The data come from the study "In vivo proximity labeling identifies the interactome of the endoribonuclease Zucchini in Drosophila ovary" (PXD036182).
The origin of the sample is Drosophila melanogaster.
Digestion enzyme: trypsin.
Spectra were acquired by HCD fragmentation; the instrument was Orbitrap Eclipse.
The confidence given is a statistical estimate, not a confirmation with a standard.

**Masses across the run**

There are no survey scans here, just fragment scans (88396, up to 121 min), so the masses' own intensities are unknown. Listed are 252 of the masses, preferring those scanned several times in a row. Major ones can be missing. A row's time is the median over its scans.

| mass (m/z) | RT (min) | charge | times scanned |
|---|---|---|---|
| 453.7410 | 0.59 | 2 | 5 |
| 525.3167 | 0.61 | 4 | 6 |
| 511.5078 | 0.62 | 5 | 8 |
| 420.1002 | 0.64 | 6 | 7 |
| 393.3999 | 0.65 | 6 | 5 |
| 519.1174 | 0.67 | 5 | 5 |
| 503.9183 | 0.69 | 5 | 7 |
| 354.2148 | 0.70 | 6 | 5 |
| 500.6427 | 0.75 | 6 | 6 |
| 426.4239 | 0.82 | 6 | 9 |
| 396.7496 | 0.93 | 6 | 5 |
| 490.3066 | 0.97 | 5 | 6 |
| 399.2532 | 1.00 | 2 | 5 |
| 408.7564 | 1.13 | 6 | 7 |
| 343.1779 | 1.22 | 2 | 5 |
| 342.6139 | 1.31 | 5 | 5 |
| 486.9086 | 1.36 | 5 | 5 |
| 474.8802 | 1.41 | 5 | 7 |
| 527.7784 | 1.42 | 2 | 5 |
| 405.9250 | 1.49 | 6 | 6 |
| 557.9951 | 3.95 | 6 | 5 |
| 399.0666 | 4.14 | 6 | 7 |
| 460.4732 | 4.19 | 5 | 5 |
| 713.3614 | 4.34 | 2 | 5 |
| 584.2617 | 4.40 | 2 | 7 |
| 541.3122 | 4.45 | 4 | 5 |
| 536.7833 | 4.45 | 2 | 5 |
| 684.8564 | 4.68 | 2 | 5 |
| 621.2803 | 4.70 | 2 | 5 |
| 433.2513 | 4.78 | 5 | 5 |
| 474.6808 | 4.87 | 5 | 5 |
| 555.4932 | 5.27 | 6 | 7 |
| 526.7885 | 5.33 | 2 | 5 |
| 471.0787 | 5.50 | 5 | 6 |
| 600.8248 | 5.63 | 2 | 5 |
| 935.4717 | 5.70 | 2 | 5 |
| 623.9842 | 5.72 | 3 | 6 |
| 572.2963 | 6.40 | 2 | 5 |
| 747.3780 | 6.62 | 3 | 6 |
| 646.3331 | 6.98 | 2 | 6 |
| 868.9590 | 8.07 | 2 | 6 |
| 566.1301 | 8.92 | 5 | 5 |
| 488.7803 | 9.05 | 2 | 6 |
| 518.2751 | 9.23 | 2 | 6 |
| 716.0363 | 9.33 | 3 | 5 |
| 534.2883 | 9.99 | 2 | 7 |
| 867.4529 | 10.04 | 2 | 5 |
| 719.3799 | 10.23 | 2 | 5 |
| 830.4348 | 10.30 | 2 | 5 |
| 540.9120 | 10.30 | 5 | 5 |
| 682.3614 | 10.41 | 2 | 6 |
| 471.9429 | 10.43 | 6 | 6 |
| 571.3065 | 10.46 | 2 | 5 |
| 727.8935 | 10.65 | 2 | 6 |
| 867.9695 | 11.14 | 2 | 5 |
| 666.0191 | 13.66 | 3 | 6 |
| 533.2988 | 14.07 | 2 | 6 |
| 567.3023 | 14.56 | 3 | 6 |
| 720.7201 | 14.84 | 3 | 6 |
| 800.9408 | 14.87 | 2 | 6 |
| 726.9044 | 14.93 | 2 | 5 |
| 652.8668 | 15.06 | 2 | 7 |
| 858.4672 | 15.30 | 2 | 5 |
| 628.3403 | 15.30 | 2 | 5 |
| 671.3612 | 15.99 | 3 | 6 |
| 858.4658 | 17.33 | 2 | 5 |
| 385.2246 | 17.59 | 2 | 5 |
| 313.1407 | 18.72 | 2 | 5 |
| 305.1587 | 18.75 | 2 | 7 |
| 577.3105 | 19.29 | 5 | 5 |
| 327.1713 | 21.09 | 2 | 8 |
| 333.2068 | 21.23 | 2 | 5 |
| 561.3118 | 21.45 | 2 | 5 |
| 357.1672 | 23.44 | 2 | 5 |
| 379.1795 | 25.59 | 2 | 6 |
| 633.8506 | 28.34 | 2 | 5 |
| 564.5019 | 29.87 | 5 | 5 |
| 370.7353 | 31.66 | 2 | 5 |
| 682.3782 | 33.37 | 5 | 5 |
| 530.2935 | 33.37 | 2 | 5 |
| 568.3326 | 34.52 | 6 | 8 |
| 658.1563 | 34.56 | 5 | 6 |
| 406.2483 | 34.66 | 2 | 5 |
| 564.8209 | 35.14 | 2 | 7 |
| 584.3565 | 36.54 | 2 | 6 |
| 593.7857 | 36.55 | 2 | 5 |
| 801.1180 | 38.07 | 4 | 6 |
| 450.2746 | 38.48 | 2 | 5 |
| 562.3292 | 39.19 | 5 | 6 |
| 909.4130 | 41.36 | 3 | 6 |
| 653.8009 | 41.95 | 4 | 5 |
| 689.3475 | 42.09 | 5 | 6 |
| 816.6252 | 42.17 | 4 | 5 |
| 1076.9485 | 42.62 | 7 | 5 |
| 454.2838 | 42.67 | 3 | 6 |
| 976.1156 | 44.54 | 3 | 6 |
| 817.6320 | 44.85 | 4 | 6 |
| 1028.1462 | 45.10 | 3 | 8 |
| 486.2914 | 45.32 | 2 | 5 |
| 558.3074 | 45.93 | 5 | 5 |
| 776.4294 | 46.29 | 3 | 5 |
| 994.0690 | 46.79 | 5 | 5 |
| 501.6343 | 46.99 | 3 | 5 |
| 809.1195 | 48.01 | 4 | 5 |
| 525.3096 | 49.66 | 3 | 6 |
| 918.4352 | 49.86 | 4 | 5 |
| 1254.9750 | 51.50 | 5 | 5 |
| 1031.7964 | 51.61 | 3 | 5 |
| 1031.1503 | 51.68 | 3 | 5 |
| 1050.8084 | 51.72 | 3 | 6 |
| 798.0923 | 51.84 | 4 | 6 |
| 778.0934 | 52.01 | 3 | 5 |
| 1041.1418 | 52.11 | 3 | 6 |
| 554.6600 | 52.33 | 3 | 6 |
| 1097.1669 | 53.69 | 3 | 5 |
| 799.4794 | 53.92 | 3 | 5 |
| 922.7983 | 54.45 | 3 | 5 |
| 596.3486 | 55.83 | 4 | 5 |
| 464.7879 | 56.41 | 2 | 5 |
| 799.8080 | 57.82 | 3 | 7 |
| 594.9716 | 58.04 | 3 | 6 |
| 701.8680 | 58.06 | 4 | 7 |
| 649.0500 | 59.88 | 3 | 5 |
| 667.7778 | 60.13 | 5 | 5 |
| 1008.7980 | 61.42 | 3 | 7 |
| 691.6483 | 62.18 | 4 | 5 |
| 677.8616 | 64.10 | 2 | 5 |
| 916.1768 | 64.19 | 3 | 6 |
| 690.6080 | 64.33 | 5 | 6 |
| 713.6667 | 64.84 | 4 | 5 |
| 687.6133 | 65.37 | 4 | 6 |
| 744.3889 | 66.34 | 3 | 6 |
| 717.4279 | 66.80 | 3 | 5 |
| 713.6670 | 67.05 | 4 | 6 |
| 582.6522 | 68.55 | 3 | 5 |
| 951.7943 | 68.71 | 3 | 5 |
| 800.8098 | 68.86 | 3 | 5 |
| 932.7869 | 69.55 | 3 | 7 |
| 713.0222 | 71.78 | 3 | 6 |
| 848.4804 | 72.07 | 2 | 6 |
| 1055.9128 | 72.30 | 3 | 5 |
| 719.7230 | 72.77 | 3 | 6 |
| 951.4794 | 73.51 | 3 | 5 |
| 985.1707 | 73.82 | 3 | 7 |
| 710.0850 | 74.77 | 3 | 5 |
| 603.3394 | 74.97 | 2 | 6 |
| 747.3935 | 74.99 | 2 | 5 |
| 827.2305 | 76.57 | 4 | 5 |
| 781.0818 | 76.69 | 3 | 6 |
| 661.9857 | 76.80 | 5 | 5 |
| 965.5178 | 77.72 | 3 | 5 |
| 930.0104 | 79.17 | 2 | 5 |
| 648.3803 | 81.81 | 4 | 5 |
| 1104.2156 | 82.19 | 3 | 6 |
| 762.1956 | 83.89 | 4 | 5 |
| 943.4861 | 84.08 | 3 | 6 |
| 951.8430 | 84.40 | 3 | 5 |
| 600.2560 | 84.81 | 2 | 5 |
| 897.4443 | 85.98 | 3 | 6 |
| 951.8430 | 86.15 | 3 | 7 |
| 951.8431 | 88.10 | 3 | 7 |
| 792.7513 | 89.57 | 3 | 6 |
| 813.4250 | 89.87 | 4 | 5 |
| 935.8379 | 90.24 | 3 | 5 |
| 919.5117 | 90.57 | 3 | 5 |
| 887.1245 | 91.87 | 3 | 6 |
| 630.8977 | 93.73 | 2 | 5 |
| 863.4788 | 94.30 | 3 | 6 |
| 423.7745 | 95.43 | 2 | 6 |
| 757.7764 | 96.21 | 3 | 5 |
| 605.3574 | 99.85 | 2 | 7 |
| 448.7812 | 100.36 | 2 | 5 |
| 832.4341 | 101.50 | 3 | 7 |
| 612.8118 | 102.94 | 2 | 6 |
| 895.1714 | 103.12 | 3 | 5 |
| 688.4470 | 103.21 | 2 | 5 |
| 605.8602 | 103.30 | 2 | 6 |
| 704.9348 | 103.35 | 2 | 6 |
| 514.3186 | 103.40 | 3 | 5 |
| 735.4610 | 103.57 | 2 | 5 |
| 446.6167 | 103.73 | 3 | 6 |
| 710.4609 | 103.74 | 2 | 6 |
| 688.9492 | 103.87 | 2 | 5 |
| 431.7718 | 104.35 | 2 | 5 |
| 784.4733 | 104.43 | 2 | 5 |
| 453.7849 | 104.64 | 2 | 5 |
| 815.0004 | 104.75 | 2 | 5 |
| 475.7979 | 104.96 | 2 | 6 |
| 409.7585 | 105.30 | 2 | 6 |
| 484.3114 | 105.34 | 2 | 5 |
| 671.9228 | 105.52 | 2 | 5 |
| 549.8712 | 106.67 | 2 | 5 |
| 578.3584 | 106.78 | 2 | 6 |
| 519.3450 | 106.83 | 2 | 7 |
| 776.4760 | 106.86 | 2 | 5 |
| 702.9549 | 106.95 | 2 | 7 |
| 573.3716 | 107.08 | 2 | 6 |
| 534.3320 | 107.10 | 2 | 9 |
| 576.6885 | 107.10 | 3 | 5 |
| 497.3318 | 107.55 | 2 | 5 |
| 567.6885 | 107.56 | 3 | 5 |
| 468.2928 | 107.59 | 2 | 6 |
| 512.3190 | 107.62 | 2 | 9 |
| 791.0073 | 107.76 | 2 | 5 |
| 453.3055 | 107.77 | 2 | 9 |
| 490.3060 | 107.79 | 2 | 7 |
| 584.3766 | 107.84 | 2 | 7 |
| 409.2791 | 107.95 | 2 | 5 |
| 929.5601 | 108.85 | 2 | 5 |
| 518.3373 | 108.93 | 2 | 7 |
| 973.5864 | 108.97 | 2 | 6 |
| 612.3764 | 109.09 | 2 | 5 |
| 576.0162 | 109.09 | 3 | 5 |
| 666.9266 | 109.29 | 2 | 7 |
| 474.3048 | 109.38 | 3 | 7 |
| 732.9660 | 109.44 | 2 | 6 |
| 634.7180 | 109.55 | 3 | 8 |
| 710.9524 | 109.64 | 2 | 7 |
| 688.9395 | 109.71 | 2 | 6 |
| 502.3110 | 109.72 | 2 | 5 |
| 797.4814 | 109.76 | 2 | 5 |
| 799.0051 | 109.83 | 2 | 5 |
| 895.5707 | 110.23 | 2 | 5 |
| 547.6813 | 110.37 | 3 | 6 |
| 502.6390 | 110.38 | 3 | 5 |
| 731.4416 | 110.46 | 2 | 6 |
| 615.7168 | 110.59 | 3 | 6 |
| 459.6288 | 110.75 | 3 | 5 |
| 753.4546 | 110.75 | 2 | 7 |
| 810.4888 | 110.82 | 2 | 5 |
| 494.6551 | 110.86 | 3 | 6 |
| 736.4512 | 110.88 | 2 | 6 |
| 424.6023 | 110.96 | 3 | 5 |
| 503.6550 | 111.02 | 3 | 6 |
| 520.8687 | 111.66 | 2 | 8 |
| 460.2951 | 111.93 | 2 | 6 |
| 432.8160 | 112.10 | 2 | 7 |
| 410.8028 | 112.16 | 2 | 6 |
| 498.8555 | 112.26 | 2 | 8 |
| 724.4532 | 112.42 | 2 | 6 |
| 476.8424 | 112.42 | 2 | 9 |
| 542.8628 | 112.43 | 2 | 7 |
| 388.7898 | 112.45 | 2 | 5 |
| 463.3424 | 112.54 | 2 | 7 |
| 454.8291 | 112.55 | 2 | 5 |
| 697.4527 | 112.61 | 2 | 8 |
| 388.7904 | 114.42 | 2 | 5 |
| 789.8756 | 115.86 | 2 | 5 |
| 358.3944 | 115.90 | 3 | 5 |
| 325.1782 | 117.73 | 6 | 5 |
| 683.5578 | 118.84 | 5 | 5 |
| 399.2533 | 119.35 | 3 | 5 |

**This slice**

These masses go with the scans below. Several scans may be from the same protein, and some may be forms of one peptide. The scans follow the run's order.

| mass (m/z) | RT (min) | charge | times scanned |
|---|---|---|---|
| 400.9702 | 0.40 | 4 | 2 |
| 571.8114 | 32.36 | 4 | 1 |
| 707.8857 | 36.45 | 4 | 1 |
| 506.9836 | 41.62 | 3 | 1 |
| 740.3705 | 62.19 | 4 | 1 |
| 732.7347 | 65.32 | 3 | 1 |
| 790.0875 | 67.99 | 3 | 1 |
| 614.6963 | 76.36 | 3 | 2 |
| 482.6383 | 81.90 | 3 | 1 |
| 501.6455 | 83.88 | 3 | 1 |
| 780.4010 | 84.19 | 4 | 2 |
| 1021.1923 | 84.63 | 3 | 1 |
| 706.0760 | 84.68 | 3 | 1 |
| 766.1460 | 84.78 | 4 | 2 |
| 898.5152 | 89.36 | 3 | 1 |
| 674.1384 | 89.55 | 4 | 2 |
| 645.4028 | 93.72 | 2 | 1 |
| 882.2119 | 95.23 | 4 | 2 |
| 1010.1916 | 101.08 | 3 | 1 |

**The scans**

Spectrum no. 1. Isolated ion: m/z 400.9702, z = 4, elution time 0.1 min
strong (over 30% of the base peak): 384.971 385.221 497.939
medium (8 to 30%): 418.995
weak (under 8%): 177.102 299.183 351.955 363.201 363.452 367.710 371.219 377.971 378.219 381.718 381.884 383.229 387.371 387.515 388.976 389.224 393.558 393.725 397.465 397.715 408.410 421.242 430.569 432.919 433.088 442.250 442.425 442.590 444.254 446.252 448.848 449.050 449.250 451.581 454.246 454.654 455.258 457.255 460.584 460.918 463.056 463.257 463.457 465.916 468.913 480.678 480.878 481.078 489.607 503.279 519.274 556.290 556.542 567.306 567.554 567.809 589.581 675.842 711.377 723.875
Peak identities: nothing assigned
Suggested sequence: none found

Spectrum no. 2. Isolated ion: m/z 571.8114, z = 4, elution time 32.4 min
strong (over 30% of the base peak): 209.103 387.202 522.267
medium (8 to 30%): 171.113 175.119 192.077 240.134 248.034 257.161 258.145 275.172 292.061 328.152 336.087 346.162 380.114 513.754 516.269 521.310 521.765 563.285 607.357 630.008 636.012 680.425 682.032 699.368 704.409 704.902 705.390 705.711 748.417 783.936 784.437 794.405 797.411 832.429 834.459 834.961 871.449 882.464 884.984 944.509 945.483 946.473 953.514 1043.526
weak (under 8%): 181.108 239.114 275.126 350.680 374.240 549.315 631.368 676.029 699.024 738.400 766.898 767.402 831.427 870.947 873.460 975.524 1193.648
Peak identities:
171.11 b2
257.16 y2-H2O
258.15 y2-NH3
275.17 y2
346.16 int AHH
350.68 b7-H2O²⁺
374.24 y3
516.27 b5
521.31 y4
631.37 y11²⁺
636.01 y17³⁺
704.90 y12²⁺
738.40 y20³⁺
748.42 y13²⁺
783.94 y14²⁺
784.44 y14²⁺ isotope
794.41 y7
834.46 y15²⁺
834.96 y15²⁺ isotope
873.46 b17-H2O²⁺
882.46 b17²⁺
884.98 y16²⁺
944.51 y17-H2O²⁺
953.51 y17²⁺
975.52 y9-NH3
Suggested sequence: AVAHHTTASFIRVVGSEFVQK (very strong)

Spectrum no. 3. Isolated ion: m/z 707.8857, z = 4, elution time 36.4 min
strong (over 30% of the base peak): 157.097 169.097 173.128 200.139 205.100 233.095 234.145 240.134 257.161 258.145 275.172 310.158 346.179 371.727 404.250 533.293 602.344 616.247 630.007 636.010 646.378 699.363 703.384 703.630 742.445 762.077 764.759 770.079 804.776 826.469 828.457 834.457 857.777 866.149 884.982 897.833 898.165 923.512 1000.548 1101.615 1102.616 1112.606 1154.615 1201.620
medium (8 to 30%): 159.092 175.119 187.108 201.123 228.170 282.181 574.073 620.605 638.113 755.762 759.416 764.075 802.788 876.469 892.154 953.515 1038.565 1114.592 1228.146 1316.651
Compared with scan 2, this peptide measures about 544.30 Da heavier. The peaks in common include that scan's y2, y15²⁺, y16²⁺, y17²⁺ and y17³⁺. Shifted by that mass, divided by the ion's charge: scan 2's b17²⁺ to 1154.62 (b22²⁺ here).
Peak identities:
205.10 a2
233.10 b2
257.16 y2-H2O
258.15 y2-NH3
275.17 y2
346.18 b3
636.01 y17³⁺
703.38 precursor-H2O⁴⁺
703.63 precursor-NH3⁴⁺
762.08 y21³⁺
770.08 b22³⁺
804.78 y22³⁺
828.46 y23³⁺
834.46 y15²⁺
866.15 y24³⁺
876.47 y16-NH3²⁺
884.98 y16²⁺
923.51 b9
953.52 y17²⁺
1154.62 b22²⁺
1228.15 b23²⁺
Suggested sequence: TMLAKAVAHHTTASFIRVVGSEFVQK (strong)

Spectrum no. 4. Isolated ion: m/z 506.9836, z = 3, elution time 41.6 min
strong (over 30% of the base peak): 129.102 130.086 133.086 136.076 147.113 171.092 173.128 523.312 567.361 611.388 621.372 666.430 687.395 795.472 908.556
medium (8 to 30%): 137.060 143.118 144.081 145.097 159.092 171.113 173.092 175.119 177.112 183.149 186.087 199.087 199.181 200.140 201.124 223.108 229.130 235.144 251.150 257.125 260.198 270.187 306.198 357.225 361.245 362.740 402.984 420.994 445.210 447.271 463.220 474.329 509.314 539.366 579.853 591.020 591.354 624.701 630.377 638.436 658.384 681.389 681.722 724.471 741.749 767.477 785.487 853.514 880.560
Peak identities:
129.10 y1-H2O
130.09 y1-NH3
147.11 y1
173.13 a2
201.12 b2
251.15 int LH
260.20 y2
306.20 y5²⁺
357.23 b3
361.25 y3
362.74 y6²⁺
474.33 y4
523.31 b9²⁺
539.37 a5
567.36 b5
579.85 b10²⁺
611.39 y5
621.37 b11-H2O²⁺
630.38 b11²⁺
638.44 a6
666.43 b6
724.47 y6
767.48 a7
795.47 b7
853.51 y7
880.56 a8
908.56 b8
Suggested sequence: TVRPLVELHLTLK (very strong)

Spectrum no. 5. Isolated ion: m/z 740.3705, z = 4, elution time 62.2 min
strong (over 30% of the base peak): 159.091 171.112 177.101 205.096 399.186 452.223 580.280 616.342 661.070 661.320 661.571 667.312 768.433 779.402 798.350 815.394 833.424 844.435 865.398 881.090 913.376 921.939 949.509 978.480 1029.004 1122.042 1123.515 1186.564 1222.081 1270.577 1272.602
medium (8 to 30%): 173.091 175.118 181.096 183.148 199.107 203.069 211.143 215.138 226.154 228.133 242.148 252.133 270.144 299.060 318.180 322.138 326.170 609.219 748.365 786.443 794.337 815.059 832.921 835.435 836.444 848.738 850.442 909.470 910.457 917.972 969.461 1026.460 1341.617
Peak identities:
159.09 imm W
175.12 y1
177.10 a2
205.10 b2
252.13 int PTA-H2O
270.14 int PTA
318.18 b3
399.19 int PTAE
609.22 y4
661.07 y21⁴⁺
661.32 y21⁴⁺ isotope
661.57 y21⁴⁺ 2nd isotope
748.37 y17³⁺
794.34 y6
815.06 y19³⁺
815.39 y19³⁺ isotope
848.74 y20³⁺
865.40 y13²⁺
881.09 y21³⁺
921.94 y14²⁺
978.48 y15²⁺
1029.00 y16²⁺
1122.04 y17²⁺
1186.56 y18²⁺
1222.08 y19²⁺
1272.60 y20²⁺
Suggested sequence: GFLPTAEWTLIQQRVYNFGKNC[Carbamidomethyl]C[Carbamidomethyl]R (very strong)

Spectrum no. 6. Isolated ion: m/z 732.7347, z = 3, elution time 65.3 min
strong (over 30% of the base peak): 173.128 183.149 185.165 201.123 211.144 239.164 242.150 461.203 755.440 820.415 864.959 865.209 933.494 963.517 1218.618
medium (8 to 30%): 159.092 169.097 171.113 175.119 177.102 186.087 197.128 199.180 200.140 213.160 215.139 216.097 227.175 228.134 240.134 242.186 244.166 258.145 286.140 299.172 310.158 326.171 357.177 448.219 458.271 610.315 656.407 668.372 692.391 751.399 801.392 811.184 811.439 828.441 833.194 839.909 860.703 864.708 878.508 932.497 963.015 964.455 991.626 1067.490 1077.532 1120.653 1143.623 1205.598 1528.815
Peak identities:
242.15 b2
299.17 b3
668.37 b6
801.39 y7
878.51 b8
964.46 y8
1077.53 y9
1205.60 y10
1528.82 y13
Suggested sequence: LQGQLQPLIQIYGEMVTHK (strong)

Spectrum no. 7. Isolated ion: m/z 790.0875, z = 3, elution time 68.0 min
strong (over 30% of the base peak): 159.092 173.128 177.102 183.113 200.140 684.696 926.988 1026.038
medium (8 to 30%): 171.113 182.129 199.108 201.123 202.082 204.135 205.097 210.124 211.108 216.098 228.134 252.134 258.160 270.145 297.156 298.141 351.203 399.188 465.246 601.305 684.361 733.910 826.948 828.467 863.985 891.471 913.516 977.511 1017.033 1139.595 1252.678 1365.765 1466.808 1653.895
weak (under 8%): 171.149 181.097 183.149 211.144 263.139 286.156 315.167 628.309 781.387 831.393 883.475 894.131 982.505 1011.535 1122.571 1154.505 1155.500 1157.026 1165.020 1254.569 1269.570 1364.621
Against scan 5, this peptide measures about 590.21 Da lighter. Recurring here: that scan's b2. Shifted by that mass, divided by the ion's charge: that scan's y16²⁺ to 733.91 (y12²⁺ here), y17²⁺ to 826.95 (y13²⁺ here), y18²⁺ to 891.47 (y14²⁺ here), y19²⁺ to 926.99 (y15²⁺ here), y20²⁺ to 977.51 (y16²⁺ here).
Peak identities:
159.09 imm W
171.11 int PT-CO
177.10 a2
181.10 int PT-H2O
183.15 int LP-CO
199.11 int PT
204.14 y2
205.10 b2
211.14 int LP
252.13 int PTA-H2O
263.14 int VY
270.15 int PTA
351.20 y3
399.19 int PTAE
465.25 y4
628.31 y5
684.36 y17³⁺
684.70 y17³⁺ isotope
733.91 y12²⁺
826.95 y13²⁺
883.48 y7
891.47 y14²⁺
926.99 y15²⁺
977.51 y16²⁺
1011.54 y8
1017.03 y17-H2O²⁺
1026.04 y17²⁺
1122.57 y9-NH3
1139.60 y9
1252.68 y10
1365.77 y11
1466.81 y12
Suggested sequence: GFLPTAEWTLIQQRVYNFGK (very strong)

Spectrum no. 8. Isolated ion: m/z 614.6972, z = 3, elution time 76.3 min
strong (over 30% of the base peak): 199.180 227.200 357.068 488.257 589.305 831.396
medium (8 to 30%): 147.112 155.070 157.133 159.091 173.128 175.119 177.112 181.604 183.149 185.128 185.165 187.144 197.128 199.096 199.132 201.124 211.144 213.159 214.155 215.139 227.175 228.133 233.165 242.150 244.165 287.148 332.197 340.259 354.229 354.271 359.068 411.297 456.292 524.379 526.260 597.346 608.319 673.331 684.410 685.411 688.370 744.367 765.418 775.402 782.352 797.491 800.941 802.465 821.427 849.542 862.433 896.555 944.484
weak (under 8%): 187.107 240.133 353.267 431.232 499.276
Peak identities:
175.12 y1
199.18 a2
227.18 b2
340.26 b3
411.30 int LLLA
431.23 y4
488.26 y5
524.38 b5
589.31 y6
688.37 y7
775.40 y8
849.54 b8-H2O
862.43 y9
Suggested sequence: LLLLAIETLSSVTGAQGR (very strong)
Another precursor seems to contribute: KVPPYVLVLSAFTSYR [z=3] - y4 526.26, y5 673.33, b6 684.41, y6 744.37, b7 797.49, y7 831.40, b8 896.56, y8 944.48

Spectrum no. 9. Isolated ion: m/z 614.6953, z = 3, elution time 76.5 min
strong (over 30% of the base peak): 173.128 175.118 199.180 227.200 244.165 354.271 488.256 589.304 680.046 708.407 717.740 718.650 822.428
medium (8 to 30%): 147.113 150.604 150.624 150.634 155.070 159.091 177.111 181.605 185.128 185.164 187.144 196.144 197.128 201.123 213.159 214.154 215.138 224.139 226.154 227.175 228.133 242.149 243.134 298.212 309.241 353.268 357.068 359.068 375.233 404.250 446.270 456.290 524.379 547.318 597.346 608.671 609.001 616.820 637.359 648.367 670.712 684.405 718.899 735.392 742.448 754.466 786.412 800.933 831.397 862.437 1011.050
The same precursor as scan 8 and at about the same time. The peaks in common include that scan's b2, b5, y1, y5, y6 and y9.
Peak identities:
175.12 y1
199.18 a2
227.18 b2
488.26 y5
524.38 b5
589.30 y6
862.44 y9
Suggested sequence: LLLLAIETLSSVTGAQGR (strong)

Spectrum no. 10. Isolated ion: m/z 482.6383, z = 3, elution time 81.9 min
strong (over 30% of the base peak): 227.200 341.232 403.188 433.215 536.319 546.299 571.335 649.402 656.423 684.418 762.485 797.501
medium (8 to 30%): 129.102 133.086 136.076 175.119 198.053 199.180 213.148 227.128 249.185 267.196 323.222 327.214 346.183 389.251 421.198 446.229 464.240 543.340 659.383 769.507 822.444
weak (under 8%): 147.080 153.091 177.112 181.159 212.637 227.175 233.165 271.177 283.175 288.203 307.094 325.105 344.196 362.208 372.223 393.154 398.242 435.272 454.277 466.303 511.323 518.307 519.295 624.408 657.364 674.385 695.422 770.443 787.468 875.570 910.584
Peak identities:
175.12 y1
199.18 int LL-CO
212.64 b4²⁺
227.18 int LL
271.18 y2-NH3
288.20 y2
327.21 b3
344.20 int IFT-H2O
362.21 int IFT
372.22 y3-NH3
389.25 y3
518.31 y4-H2O
519.30 y4-NH3
536.32 y4
543.34 a5
571.34 b5
649.40 y5
656.42 a6
684.42 b6
762.49 y6
769.51 a7
797.50 b7
875.57 y7
910.58 b8
Suggested sequence: RVAPFLLIFTIR (very strong)

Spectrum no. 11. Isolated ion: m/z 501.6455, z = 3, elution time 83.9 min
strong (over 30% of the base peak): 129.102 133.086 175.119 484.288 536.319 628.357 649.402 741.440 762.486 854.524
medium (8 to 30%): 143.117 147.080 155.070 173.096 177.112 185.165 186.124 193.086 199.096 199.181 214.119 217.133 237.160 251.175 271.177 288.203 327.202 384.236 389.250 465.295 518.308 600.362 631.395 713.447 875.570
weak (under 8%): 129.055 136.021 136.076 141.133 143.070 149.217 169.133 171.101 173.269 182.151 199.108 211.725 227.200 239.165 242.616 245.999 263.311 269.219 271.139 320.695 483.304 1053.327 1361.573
Against scan 10, this peptide measures about 57.02 Da heavier. The peaks in common include scan 10's y1, y2, y3, y4, y5, y6 and y7. Moved by the same mass: scan 10's b3 to 384.24, b5 to 628.36, b6 to 741.44, b7 to 854.52.
Peak identities:
175.12 y1
186.12 y3-H2O²⁺
271.18 y2-NH3
288.20 y2
384.24 b3
389.25 y3
518.31 y4-H2O
536.32 y4
600.36 a5
628.36 b5
631.40 y5-H2O
649.40 y5
713.45 a6
741.44 b6
762.49 y6
854.52 b7
875.57 y7
Suggested sequence: [Carbamidomethyl]-RVAPFLLIFTIR (moderate)

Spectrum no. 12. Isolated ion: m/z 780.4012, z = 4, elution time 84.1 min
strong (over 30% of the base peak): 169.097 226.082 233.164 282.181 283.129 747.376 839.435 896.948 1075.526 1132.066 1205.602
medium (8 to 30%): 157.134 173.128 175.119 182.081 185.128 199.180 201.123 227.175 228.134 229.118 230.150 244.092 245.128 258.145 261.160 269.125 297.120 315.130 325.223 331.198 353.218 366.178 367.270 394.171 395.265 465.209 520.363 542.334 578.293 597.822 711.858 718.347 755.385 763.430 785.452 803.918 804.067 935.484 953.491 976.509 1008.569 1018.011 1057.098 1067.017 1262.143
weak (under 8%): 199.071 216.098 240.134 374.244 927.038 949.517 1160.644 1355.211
Peak identities:
157.13 int AI-CO
169.10 int AP
175.12 y1
185.13 int AI
199.18 int II-CO
201.12 int ID-CO
216.10 a2
226.08 b2-H2O
227.18 int II
229.12 int ID
233.16 int IF-CO
240.13 int APA
244.09 b2
261.16 int IF
282.18 int PAI
297.12 b3-H2O
315.13 b3
353.22 int APAI
374.24 int IIF
394.17 b4-H2O
395.27 int PAII
465.21 b5-H2O
542.33 int PAIIF
578.29 b6-H2O
711.86 y12²⁺
718.35 y7
747.38 y13²⁺
803.92 y14²⁺
804.07 y21³⁺
839.44 y15²⁺
896.95 y16²⁺
935.48 y25³⁺
953.49 y17²⁺
1018.01 y18²⁺
1067.02 y19-NH3²⁺
1075.53 y19²⁺
1132.07 y20²⁺
1205.60 y21²⁺
1262.14 y22²⁺
Suggested sequence: ENAPAIIFIDEIDAIATK[Carbamidomethyl]RFDAQTGADR (weak); ENAPAIIFIDEIDAIATKRFD[Carbamidomethyl]AQTGADR (very weak)
The peaks do not settle the modification site.

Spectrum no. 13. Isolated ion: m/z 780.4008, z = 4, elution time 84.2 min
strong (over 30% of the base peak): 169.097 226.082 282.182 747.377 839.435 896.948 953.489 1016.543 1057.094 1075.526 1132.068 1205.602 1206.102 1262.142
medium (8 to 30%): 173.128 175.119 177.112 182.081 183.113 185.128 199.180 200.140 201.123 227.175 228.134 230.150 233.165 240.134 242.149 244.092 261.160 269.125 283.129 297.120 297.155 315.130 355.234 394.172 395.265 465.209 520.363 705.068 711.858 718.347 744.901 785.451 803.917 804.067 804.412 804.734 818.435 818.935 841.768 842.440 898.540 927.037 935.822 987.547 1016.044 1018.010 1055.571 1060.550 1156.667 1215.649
Peak identities:
169.10 int AP
175.12 y1
185.13 int AI
199.18 int II-CO
226.08 b2-H2O
227.18 int II
233.17 int IF-CO
240.13 int APA
244.09 b2
261.16 int IF
282.18 int PAI
297.12 b3-H2O
315.13 b3
394.17 b4-H2O
395.27 int PAII
465.21 b5-H2O
711.86 y12²⁺
718.35 y7
747.38 y13²⁺
803.92 y14²⁺
804.07 y21³⁺
804.41 y14²⁺ isotope
839.44 y15²⁺
841.77 y22³⁺
896.95 y16²⁺
953.49 y17²⁺
1018.01 y18²⁺
1075.53 y19²⁺
1132.07 y20²⁺
1205.60 y21²⁺
1206.10 y21²⁺ isotope
1262.14 y22²⁺
Suggested sequence: ENAPAIIFIDEIDAIATK[Carbamidomethyl]RFDAQTGADR (weak); ENAPAIIFIDEIDAIATKRFD[Carbamidomethyl]AQTGADR (very weak)
The peaks do not settle the modification site.

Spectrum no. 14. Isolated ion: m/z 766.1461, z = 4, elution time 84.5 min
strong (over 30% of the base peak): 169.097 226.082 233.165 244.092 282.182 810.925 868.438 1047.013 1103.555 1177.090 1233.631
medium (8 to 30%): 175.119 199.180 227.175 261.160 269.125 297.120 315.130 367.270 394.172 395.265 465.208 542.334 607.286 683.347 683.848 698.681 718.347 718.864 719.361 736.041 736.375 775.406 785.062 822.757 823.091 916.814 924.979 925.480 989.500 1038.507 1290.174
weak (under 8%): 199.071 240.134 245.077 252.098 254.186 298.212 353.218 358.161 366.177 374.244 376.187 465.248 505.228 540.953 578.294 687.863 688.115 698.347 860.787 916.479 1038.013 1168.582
Peak identities:
169.10 int AP
175.12 y1
199.18 int II-CO
226.08 b2-H2O
227.18 int II
233.17 int IF-CO
240.13 int APA
244.09 b2
245.08 int DE
261.16 int IF
282.18 int PAI
297.12 b3-H2O
298.21 int AII
315.13 b3
353.22 int APAI
358.16 int IDE
374.24 int IIF
376.19 int FID
394.17 b4-H2O
395.27 int PAII
465.21 b5-H2O
505.23 int FIDE
540.95 y15³⁺
542.33 int PAIIF
578.29 b6-H2O
683.35 y12²⁺
683.85 y12²⁺ isotope
698.35 y19³⁺
698.68 y19³⁺ isotope
718.35 y7
718.86 y13²⁺
719.36 y13²⁺ isotope
736.04 y20³⁺
736.38 y20³⁺ isotope
775.41 y14²⁺
785.06 y21³⁺
810.93 y15²⁺
822.76 y22³⁺
823.09 y22³⁺ isotope
868.44 y16²⁺
916.48 y25³⁺
916.81 y25³⁺ isotope
924.98 y17²⁺
925.48 y17²⁺ isotope
989.50 y18²⁺
1038.01 y19-H2O²⁺
1038.51 y19-NH3²⁺
1047.01 y19²⁺
1103.56 y20²⁺
1168.58 y21-NH3²⁺
1177.09 y21²⁺
1233.63 y22²⁺
1290.17 y23²⁺
Suggested sequence: ENAPAIIFIDEIDAIATKRFDAQTGADR (very strong)

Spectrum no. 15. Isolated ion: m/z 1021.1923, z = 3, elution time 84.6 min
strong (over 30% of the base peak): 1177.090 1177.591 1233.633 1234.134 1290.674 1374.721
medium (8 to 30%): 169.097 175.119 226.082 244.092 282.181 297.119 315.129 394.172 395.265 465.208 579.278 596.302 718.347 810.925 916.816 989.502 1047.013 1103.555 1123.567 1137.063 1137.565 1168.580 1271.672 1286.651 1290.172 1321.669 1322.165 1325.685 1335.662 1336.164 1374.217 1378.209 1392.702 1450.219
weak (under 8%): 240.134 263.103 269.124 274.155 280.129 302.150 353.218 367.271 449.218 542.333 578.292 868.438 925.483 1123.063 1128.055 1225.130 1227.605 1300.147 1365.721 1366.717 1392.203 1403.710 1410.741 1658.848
Same neutral mass as scan 14, in a different charge state and at about the same time. The peaks in common include that scan's y15²⁺, y16²⁺, y18²⁺, y19²⁺, y20²⁺, y21²⁺, y22²⁺ and y23²⁺.
Peak identities:
169.10 int AP
175.12 y1
226.08 b2-H2O
240.13 int APA
244.09 b2
263.10 int FD
282.18 int PAI
297.12 b3-H2O
315.13 b3
353.22 int APAI
394.17 b4-H2O
395.27 int PAII
465.21 b5-H2O
542.33 int PAIIF
578.29 b6-H2O
579.28 b6-NH3
596.30 b6
718.35 y7
810.93 y15²⁺
868.44 y16²⁺
989.50 y18²⁺
1047.01 y19²⁺
1103.56 y20²⁺
1168.58 y21-NH3²⁺
1177.09 y21²⁺
1177.59 y21²⁺ isotope
1233.63 y22²⁺
1234.13 y22²⁺ isotope
1290.17 y23²⁺
1290.67 y23²⁺ isotope
1325.69 y24²⁺
1374.22 y25²⁺
1374.72 y25²⁺ isotope
1378.21 b26-NH3²⁺
Suggested sequence: ENAPAIIFIDEIDAIATKRFDAQTGADR (strong)

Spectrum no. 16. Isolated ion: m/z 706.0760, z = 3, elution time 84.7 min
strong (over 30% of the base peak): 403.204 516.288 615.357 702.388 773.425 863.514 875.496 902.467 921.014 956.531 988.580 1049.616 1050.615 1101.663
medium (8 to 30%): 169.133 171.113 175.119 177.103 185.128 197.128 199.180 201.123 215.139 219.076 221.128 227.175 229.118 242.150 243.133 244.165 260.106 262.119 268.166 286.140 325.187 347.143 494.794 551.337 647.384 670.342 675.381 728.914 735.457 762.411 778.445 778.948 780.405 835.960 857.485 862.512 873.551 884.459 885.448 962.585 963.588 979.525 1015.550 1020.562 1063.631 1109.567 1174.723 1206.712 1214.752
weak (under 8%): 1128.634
Peak identities:
175.12 y1
199.18 int LI-CO
201.12 a2
215.14 int LE-CO
227.18 int LI
229.12 b2
243.13 int LE
403.20 y3
494.79 b9²⁺
516.29 y4
551.34 b10²⁺
615.36 y5
647.38 a6
675.38 b6
702.39 y6
762.41 b7
773.43 y7
857.49 b8-H2O
875.50 b8
884.46 y8-H2O
885.45 y8-NH3
902.47 y8
988.58 b9
1015.55 y9
1101.66 b10
1128.63 y10
1214.75 b11
Suggested sequence: DLPLHVSLILLEASVLNNR (very strong)

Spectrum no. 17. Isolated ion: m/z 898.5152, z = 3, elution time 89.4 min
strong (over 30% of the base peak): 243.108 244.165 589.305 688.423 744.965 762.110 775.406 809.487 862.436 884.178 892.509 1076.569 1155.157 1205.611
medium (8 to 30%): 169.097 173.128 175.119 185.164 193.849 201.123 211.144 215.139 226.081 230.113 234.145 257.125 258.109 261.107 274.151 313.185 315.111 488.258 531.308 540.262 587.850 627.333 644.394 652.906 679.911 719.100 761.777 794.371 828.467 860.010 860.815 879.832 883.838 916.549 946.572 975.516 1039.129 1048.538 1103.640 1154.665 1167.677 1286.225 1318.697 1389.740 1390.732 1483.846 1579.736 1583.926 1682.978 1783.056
Relative to scan 8, the neutral mass is about 851.45 Da heavier. Recurring here: scan 8's y1, y5, y6, y8 and y9.
Peak identities:
169.10 int PA
173.13 int LS-CO
175.12 y1
201.12 int LS
211.14 b2
215.14 int TL
230.11 int TGA
257.13 int GAQ
488.26 y5
531.31 b9-NH3²⁺
540.26 b5
587.85 b10-NH3²⁺
589.31 y6
644.39 b11-NH3²⁺
652.91 b11²⁺
679.91 b12-NH3²⁺
688.42 b12²⁺
744.97 b13²⁺
775.41 y8
809.49 b14²⁺
828.47 y23³⁺
860.01 b15²⁺
860.82 y24³⁺
862.44 y9
892.51 precursor-H2O³⁺
916.55 b16²⁺
975.52 y10
1076.57 y11
1103.64 b20²⁺
1167.68 b22²⁺
1205.61 y12
1318.70 y13
1389.74 y14
1390.73 y14 isotope
Suggested sequence: LPAEERRLLLLAIETLSSVTGAQGR (very strong)

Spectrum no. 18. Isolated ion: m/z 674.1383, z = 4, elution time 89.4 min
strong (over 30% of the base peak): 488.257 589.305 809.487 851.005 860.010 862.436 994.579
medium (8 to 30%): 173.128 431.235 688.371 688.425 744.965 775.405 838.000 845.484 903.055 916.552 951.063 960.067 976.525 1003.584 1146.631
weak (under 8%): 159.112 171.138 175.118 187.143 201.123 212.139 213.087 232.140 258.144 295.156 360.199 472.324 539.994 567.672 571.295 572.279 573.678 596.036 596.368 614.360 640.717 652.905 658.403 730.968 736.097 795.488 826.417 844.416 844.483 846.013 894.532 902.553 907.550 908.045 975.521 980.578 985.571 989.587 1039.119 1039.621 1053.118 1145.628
The same neutral mass as scan 17, in a different charge state and at about the same time. The peaks in common include that scan's b15²⁺, b16²⁺, y1, y5, y6, y8, y9 and y10.
Peak identities:
173.13 int LS-CO
175.12 y1
201.12 int LS
232.14 y2
258.14 int VTG
295.16 y6²⁺
360.20 y3
431.24 y4
488.26 y5
539.99 b14³⁺
571.30 y6-H2O
572.28 y6-NH3
573.68 b15³⁺
589.31 y6
596.37 b10²⁺
652.91 b11²⁺
688.37 y7
688.43 b12²⁺
736.10 b20³⁺
744.97 b13²⁺
775.41 y8
809.49 b14²⁺
851.01 b15-H2O²⁺
860.01 b15²⁺
862.44 y9
907.55 b16-H2O²⁺
908.05 b16-NH3²⁺
916.55 b16²⁺
951.06 b17-H2O²⁺
960.07 b17²⁺
975.52 y10
994.58 b18-H2O²⁺
1003.58 b18²⁺
1053.12 b19²⁺
Suggested sequence: LPAEERRLLLLAIETLSSVTGAQGR (very strong)

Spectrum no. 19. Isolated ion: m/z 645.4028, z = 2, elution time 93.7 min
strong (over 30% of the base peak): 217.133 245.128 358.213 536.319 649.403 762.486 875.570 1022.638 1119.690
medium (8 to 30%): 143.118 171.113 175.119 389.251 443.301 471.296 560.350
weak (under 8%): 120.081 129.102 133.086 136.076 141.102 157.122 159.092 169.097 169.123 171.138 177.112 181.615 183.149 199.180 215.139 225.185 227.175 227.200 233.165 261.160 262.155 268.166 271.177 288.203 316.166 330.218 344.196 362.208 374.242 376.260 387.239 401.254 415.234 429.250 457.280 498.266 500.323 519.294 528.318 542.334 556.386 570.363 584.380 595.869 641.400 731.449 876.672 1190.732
Compared with scan 10, this peptide measures about 156.10 Da lighter. Recurring here: that scan's y1, y2, y3, y4, y5, y6 and y7. Moved by the same mass: scan 10's b3 to 171.11 (b2 here), b5 to 415.23 (b4 here), b6 to 528.32 (b5 here), b7 to 641.40 (b6 here).
Peak identities:
120.08 imm F
141.10 int AP-CO
143.12 a2
169.10 int AP
171.11 b2
175.12 y1
199.18 int LL-CO
215.14 int TI
217.13 int PF-CO
227.18 int LL
233.17 int FL-CO
245.13 int PF
261.16 int FL
268.17 b3
271.18 y2-NH3
288.20 y2
316.17 int APF
344.20 int IFT-H2O
358.21 int PFL
362.21 int IFT
374.24 int FLL
387.24 a4
389.25 y3
415.23 b4
429.25 int APFL
471.30 int PFLL
500.32 a5
519.29 y4-NH3
528.32 b5
536.32 y4
560.35 y9²⁺
584.38 int PFLLI
595.87 y10²⁺
641.40 b6
649.40 y5
731.45 int PFLLIF
762.49 y6
875.57 y7
1022.64 y8
1119.69 y9
1190.73 y10
Suggested sequence: VAPFLLIFTIR (very strong)

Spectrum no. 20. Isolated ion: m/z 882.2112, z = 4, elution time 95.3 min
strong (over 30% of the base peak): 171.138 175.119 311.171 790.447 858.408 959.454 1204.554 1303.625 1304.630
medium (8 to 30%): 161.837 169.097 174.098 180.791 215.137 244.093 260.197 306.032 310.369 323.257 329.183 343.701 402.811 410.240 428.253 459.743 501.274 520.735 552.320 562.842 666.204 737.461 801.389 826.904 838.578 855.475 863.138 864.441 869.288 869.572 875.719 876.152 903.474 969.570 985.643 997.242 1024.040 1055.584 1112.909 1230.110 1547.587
Peak identities:
175.12 y1
311.17 b3-H2O
329.18 b3
410.24 b4-H2O
428.25 b4
737.46 b7
801.39 y6
858.41 y7
959.45 y8
1204.55 y11
1303.63 y12
1304.63 y12 isotope
Suggested sequence: IQSVPLVIGQFLEAVDQNTGIVGSTTGSNYYVR (strong)

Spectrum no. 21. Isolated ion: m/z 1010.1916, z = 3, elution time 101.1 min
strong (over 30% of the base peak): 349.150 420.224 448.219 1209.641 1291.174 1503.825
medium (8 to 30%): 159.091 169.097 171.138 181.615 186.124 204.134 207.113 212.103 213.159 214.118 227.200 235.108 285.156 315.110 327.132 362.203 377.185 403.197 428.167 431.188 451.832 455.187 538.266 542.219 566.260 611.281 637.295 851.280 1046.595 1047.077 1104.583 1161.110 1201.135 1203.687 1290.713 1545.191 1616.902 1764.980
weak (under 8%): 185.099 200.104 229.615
Peak identities:
186.12 y2-H2O
204.13 y2
207.11 a2
212.10 int PN
213.16 int IV
214.12 int NV
235.11 b2
285.16 int ANV
327.13 int PND
349.15 b3
362.20 y4
420.22 a4
431.19 b4-NH3
448.22 b4
455.19 int PNDQ
542.22 int PNDQS
611.28 b5
1161.11 y21²⁺
1201.14 y22-NH3²⁺
1203.69 y11
1209.64 y22²⁺
1290.71 y12
1291.17 y23²⁺
1503.83 y14
1616.90 y15
Suggested sequence: YANVYPNDQSLFINVSSLLRC[Carbamidomethyl]IVSAGK (strong)

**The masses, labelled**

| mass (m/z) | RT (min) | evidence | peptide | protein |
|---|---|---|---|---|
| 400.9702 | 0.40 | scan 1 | unassigned | - |
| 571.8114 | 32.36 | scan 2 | AVAHHTTASFIRVVGSEFVQK | 26S proteasome regulatory subunit 6B (E1UIA5) |
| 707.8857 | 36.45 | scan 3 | TMLAKAVAHHTTASFIRVVGSEFVQK | 26S proteasome regulatory subunit 6B (E1UIA5) |
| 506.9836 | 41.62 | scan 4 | TVRPLVELHLTLK | EG:171D11.6 |
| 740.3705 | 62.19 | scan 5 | GFLPTAEWTLIQQRVYNFGKNC[Carbamidomethyl]C[Carbamidomethyl]R | EG:171D11.6 |
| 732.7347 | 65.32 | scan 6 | LQGQLQPLIQIYGEMVTHK | EG:171D11.6 |
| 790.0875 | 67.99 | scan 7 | GFLPTAEWTLIQQRVYNFGK | EG:171D11.6 |
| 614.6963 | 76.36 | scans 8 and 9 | LLLLAIETLSSVTGAQGR | EG:171D11.6 |
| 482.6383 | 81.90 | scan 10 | RVAPFLLIFTIR | EG:171D11.6 |
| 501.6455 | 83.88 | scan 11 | [Carbamidomethyl]-RVAPFLLIFTIR (uncertain) | EG:171D11.6, if the peptide is right |
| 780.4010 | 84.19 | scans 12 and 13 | ENAPAIIFIDEIDAIATK[Carbamidomethyl]RFDAQTGADR (uncertain) | 26S proteasome regulatory subunit 6B (E1UIA5), if the peptide is right |
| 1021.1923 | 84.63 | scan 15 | ENAPAIIFIDEIDAIATKRFDAQTGADR | 26S proteasome regulatory subunit 6B (E1UIA5) |
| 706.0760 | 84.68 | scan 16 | DLPLHVSLILLEASVLNNR | EG:171D11.6 |
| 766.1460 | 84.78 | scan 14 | ENAPAIIFIDEIDAIATKRFDAQTGADR | 26S proteasome regulatory subunit 6B (E1UIA5) |
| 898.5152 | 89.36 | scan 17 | LPAEERRLLLLAIETLSSVTGAQGR | EG:171D11.6 |
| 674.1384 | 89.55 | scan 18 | LPAEERRLLLLAIETLSSVTGAQGR | EG:171D11.6 |
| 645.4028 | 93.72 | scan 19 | VAPFLLIFTIR | EG:171D11.6 |
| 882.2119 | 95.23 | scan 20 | IQSVPLVIGQFLEAVDQNTGIVGSTTGSNYYVR | 26S proteasome regulatory subunit 6B (E1UIA5) |
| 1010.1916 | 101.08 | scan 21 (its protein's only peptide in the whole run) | YANVYPNDQSLFINVSSLLRC[Carbamidomethyl]IVSAGK | Atxn10 (rests on one peptide) |

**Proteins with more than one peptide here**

- Scans 2, 3, 14, 15 and 20: 4 peptides of 26S proteasome regulatory subunit 6B (CG16916, E1UIA5). These scans cover residues 77-109, 208-233 and 251-278 of its 413 residues. Scans 12 and 13 may belong here too.
- Scans 4, 5, 6, 7, 8, 9, 10, 16, 17, 18 and 19: 9 peptides of EG:171D11.6 protein (EG:171D11.6, O46060). These scans cover residues 189-201, 226-244, 596-619, 869-893, 895-913 and 1299-1310 of its 1385 residues. Scan 11 may belong here too.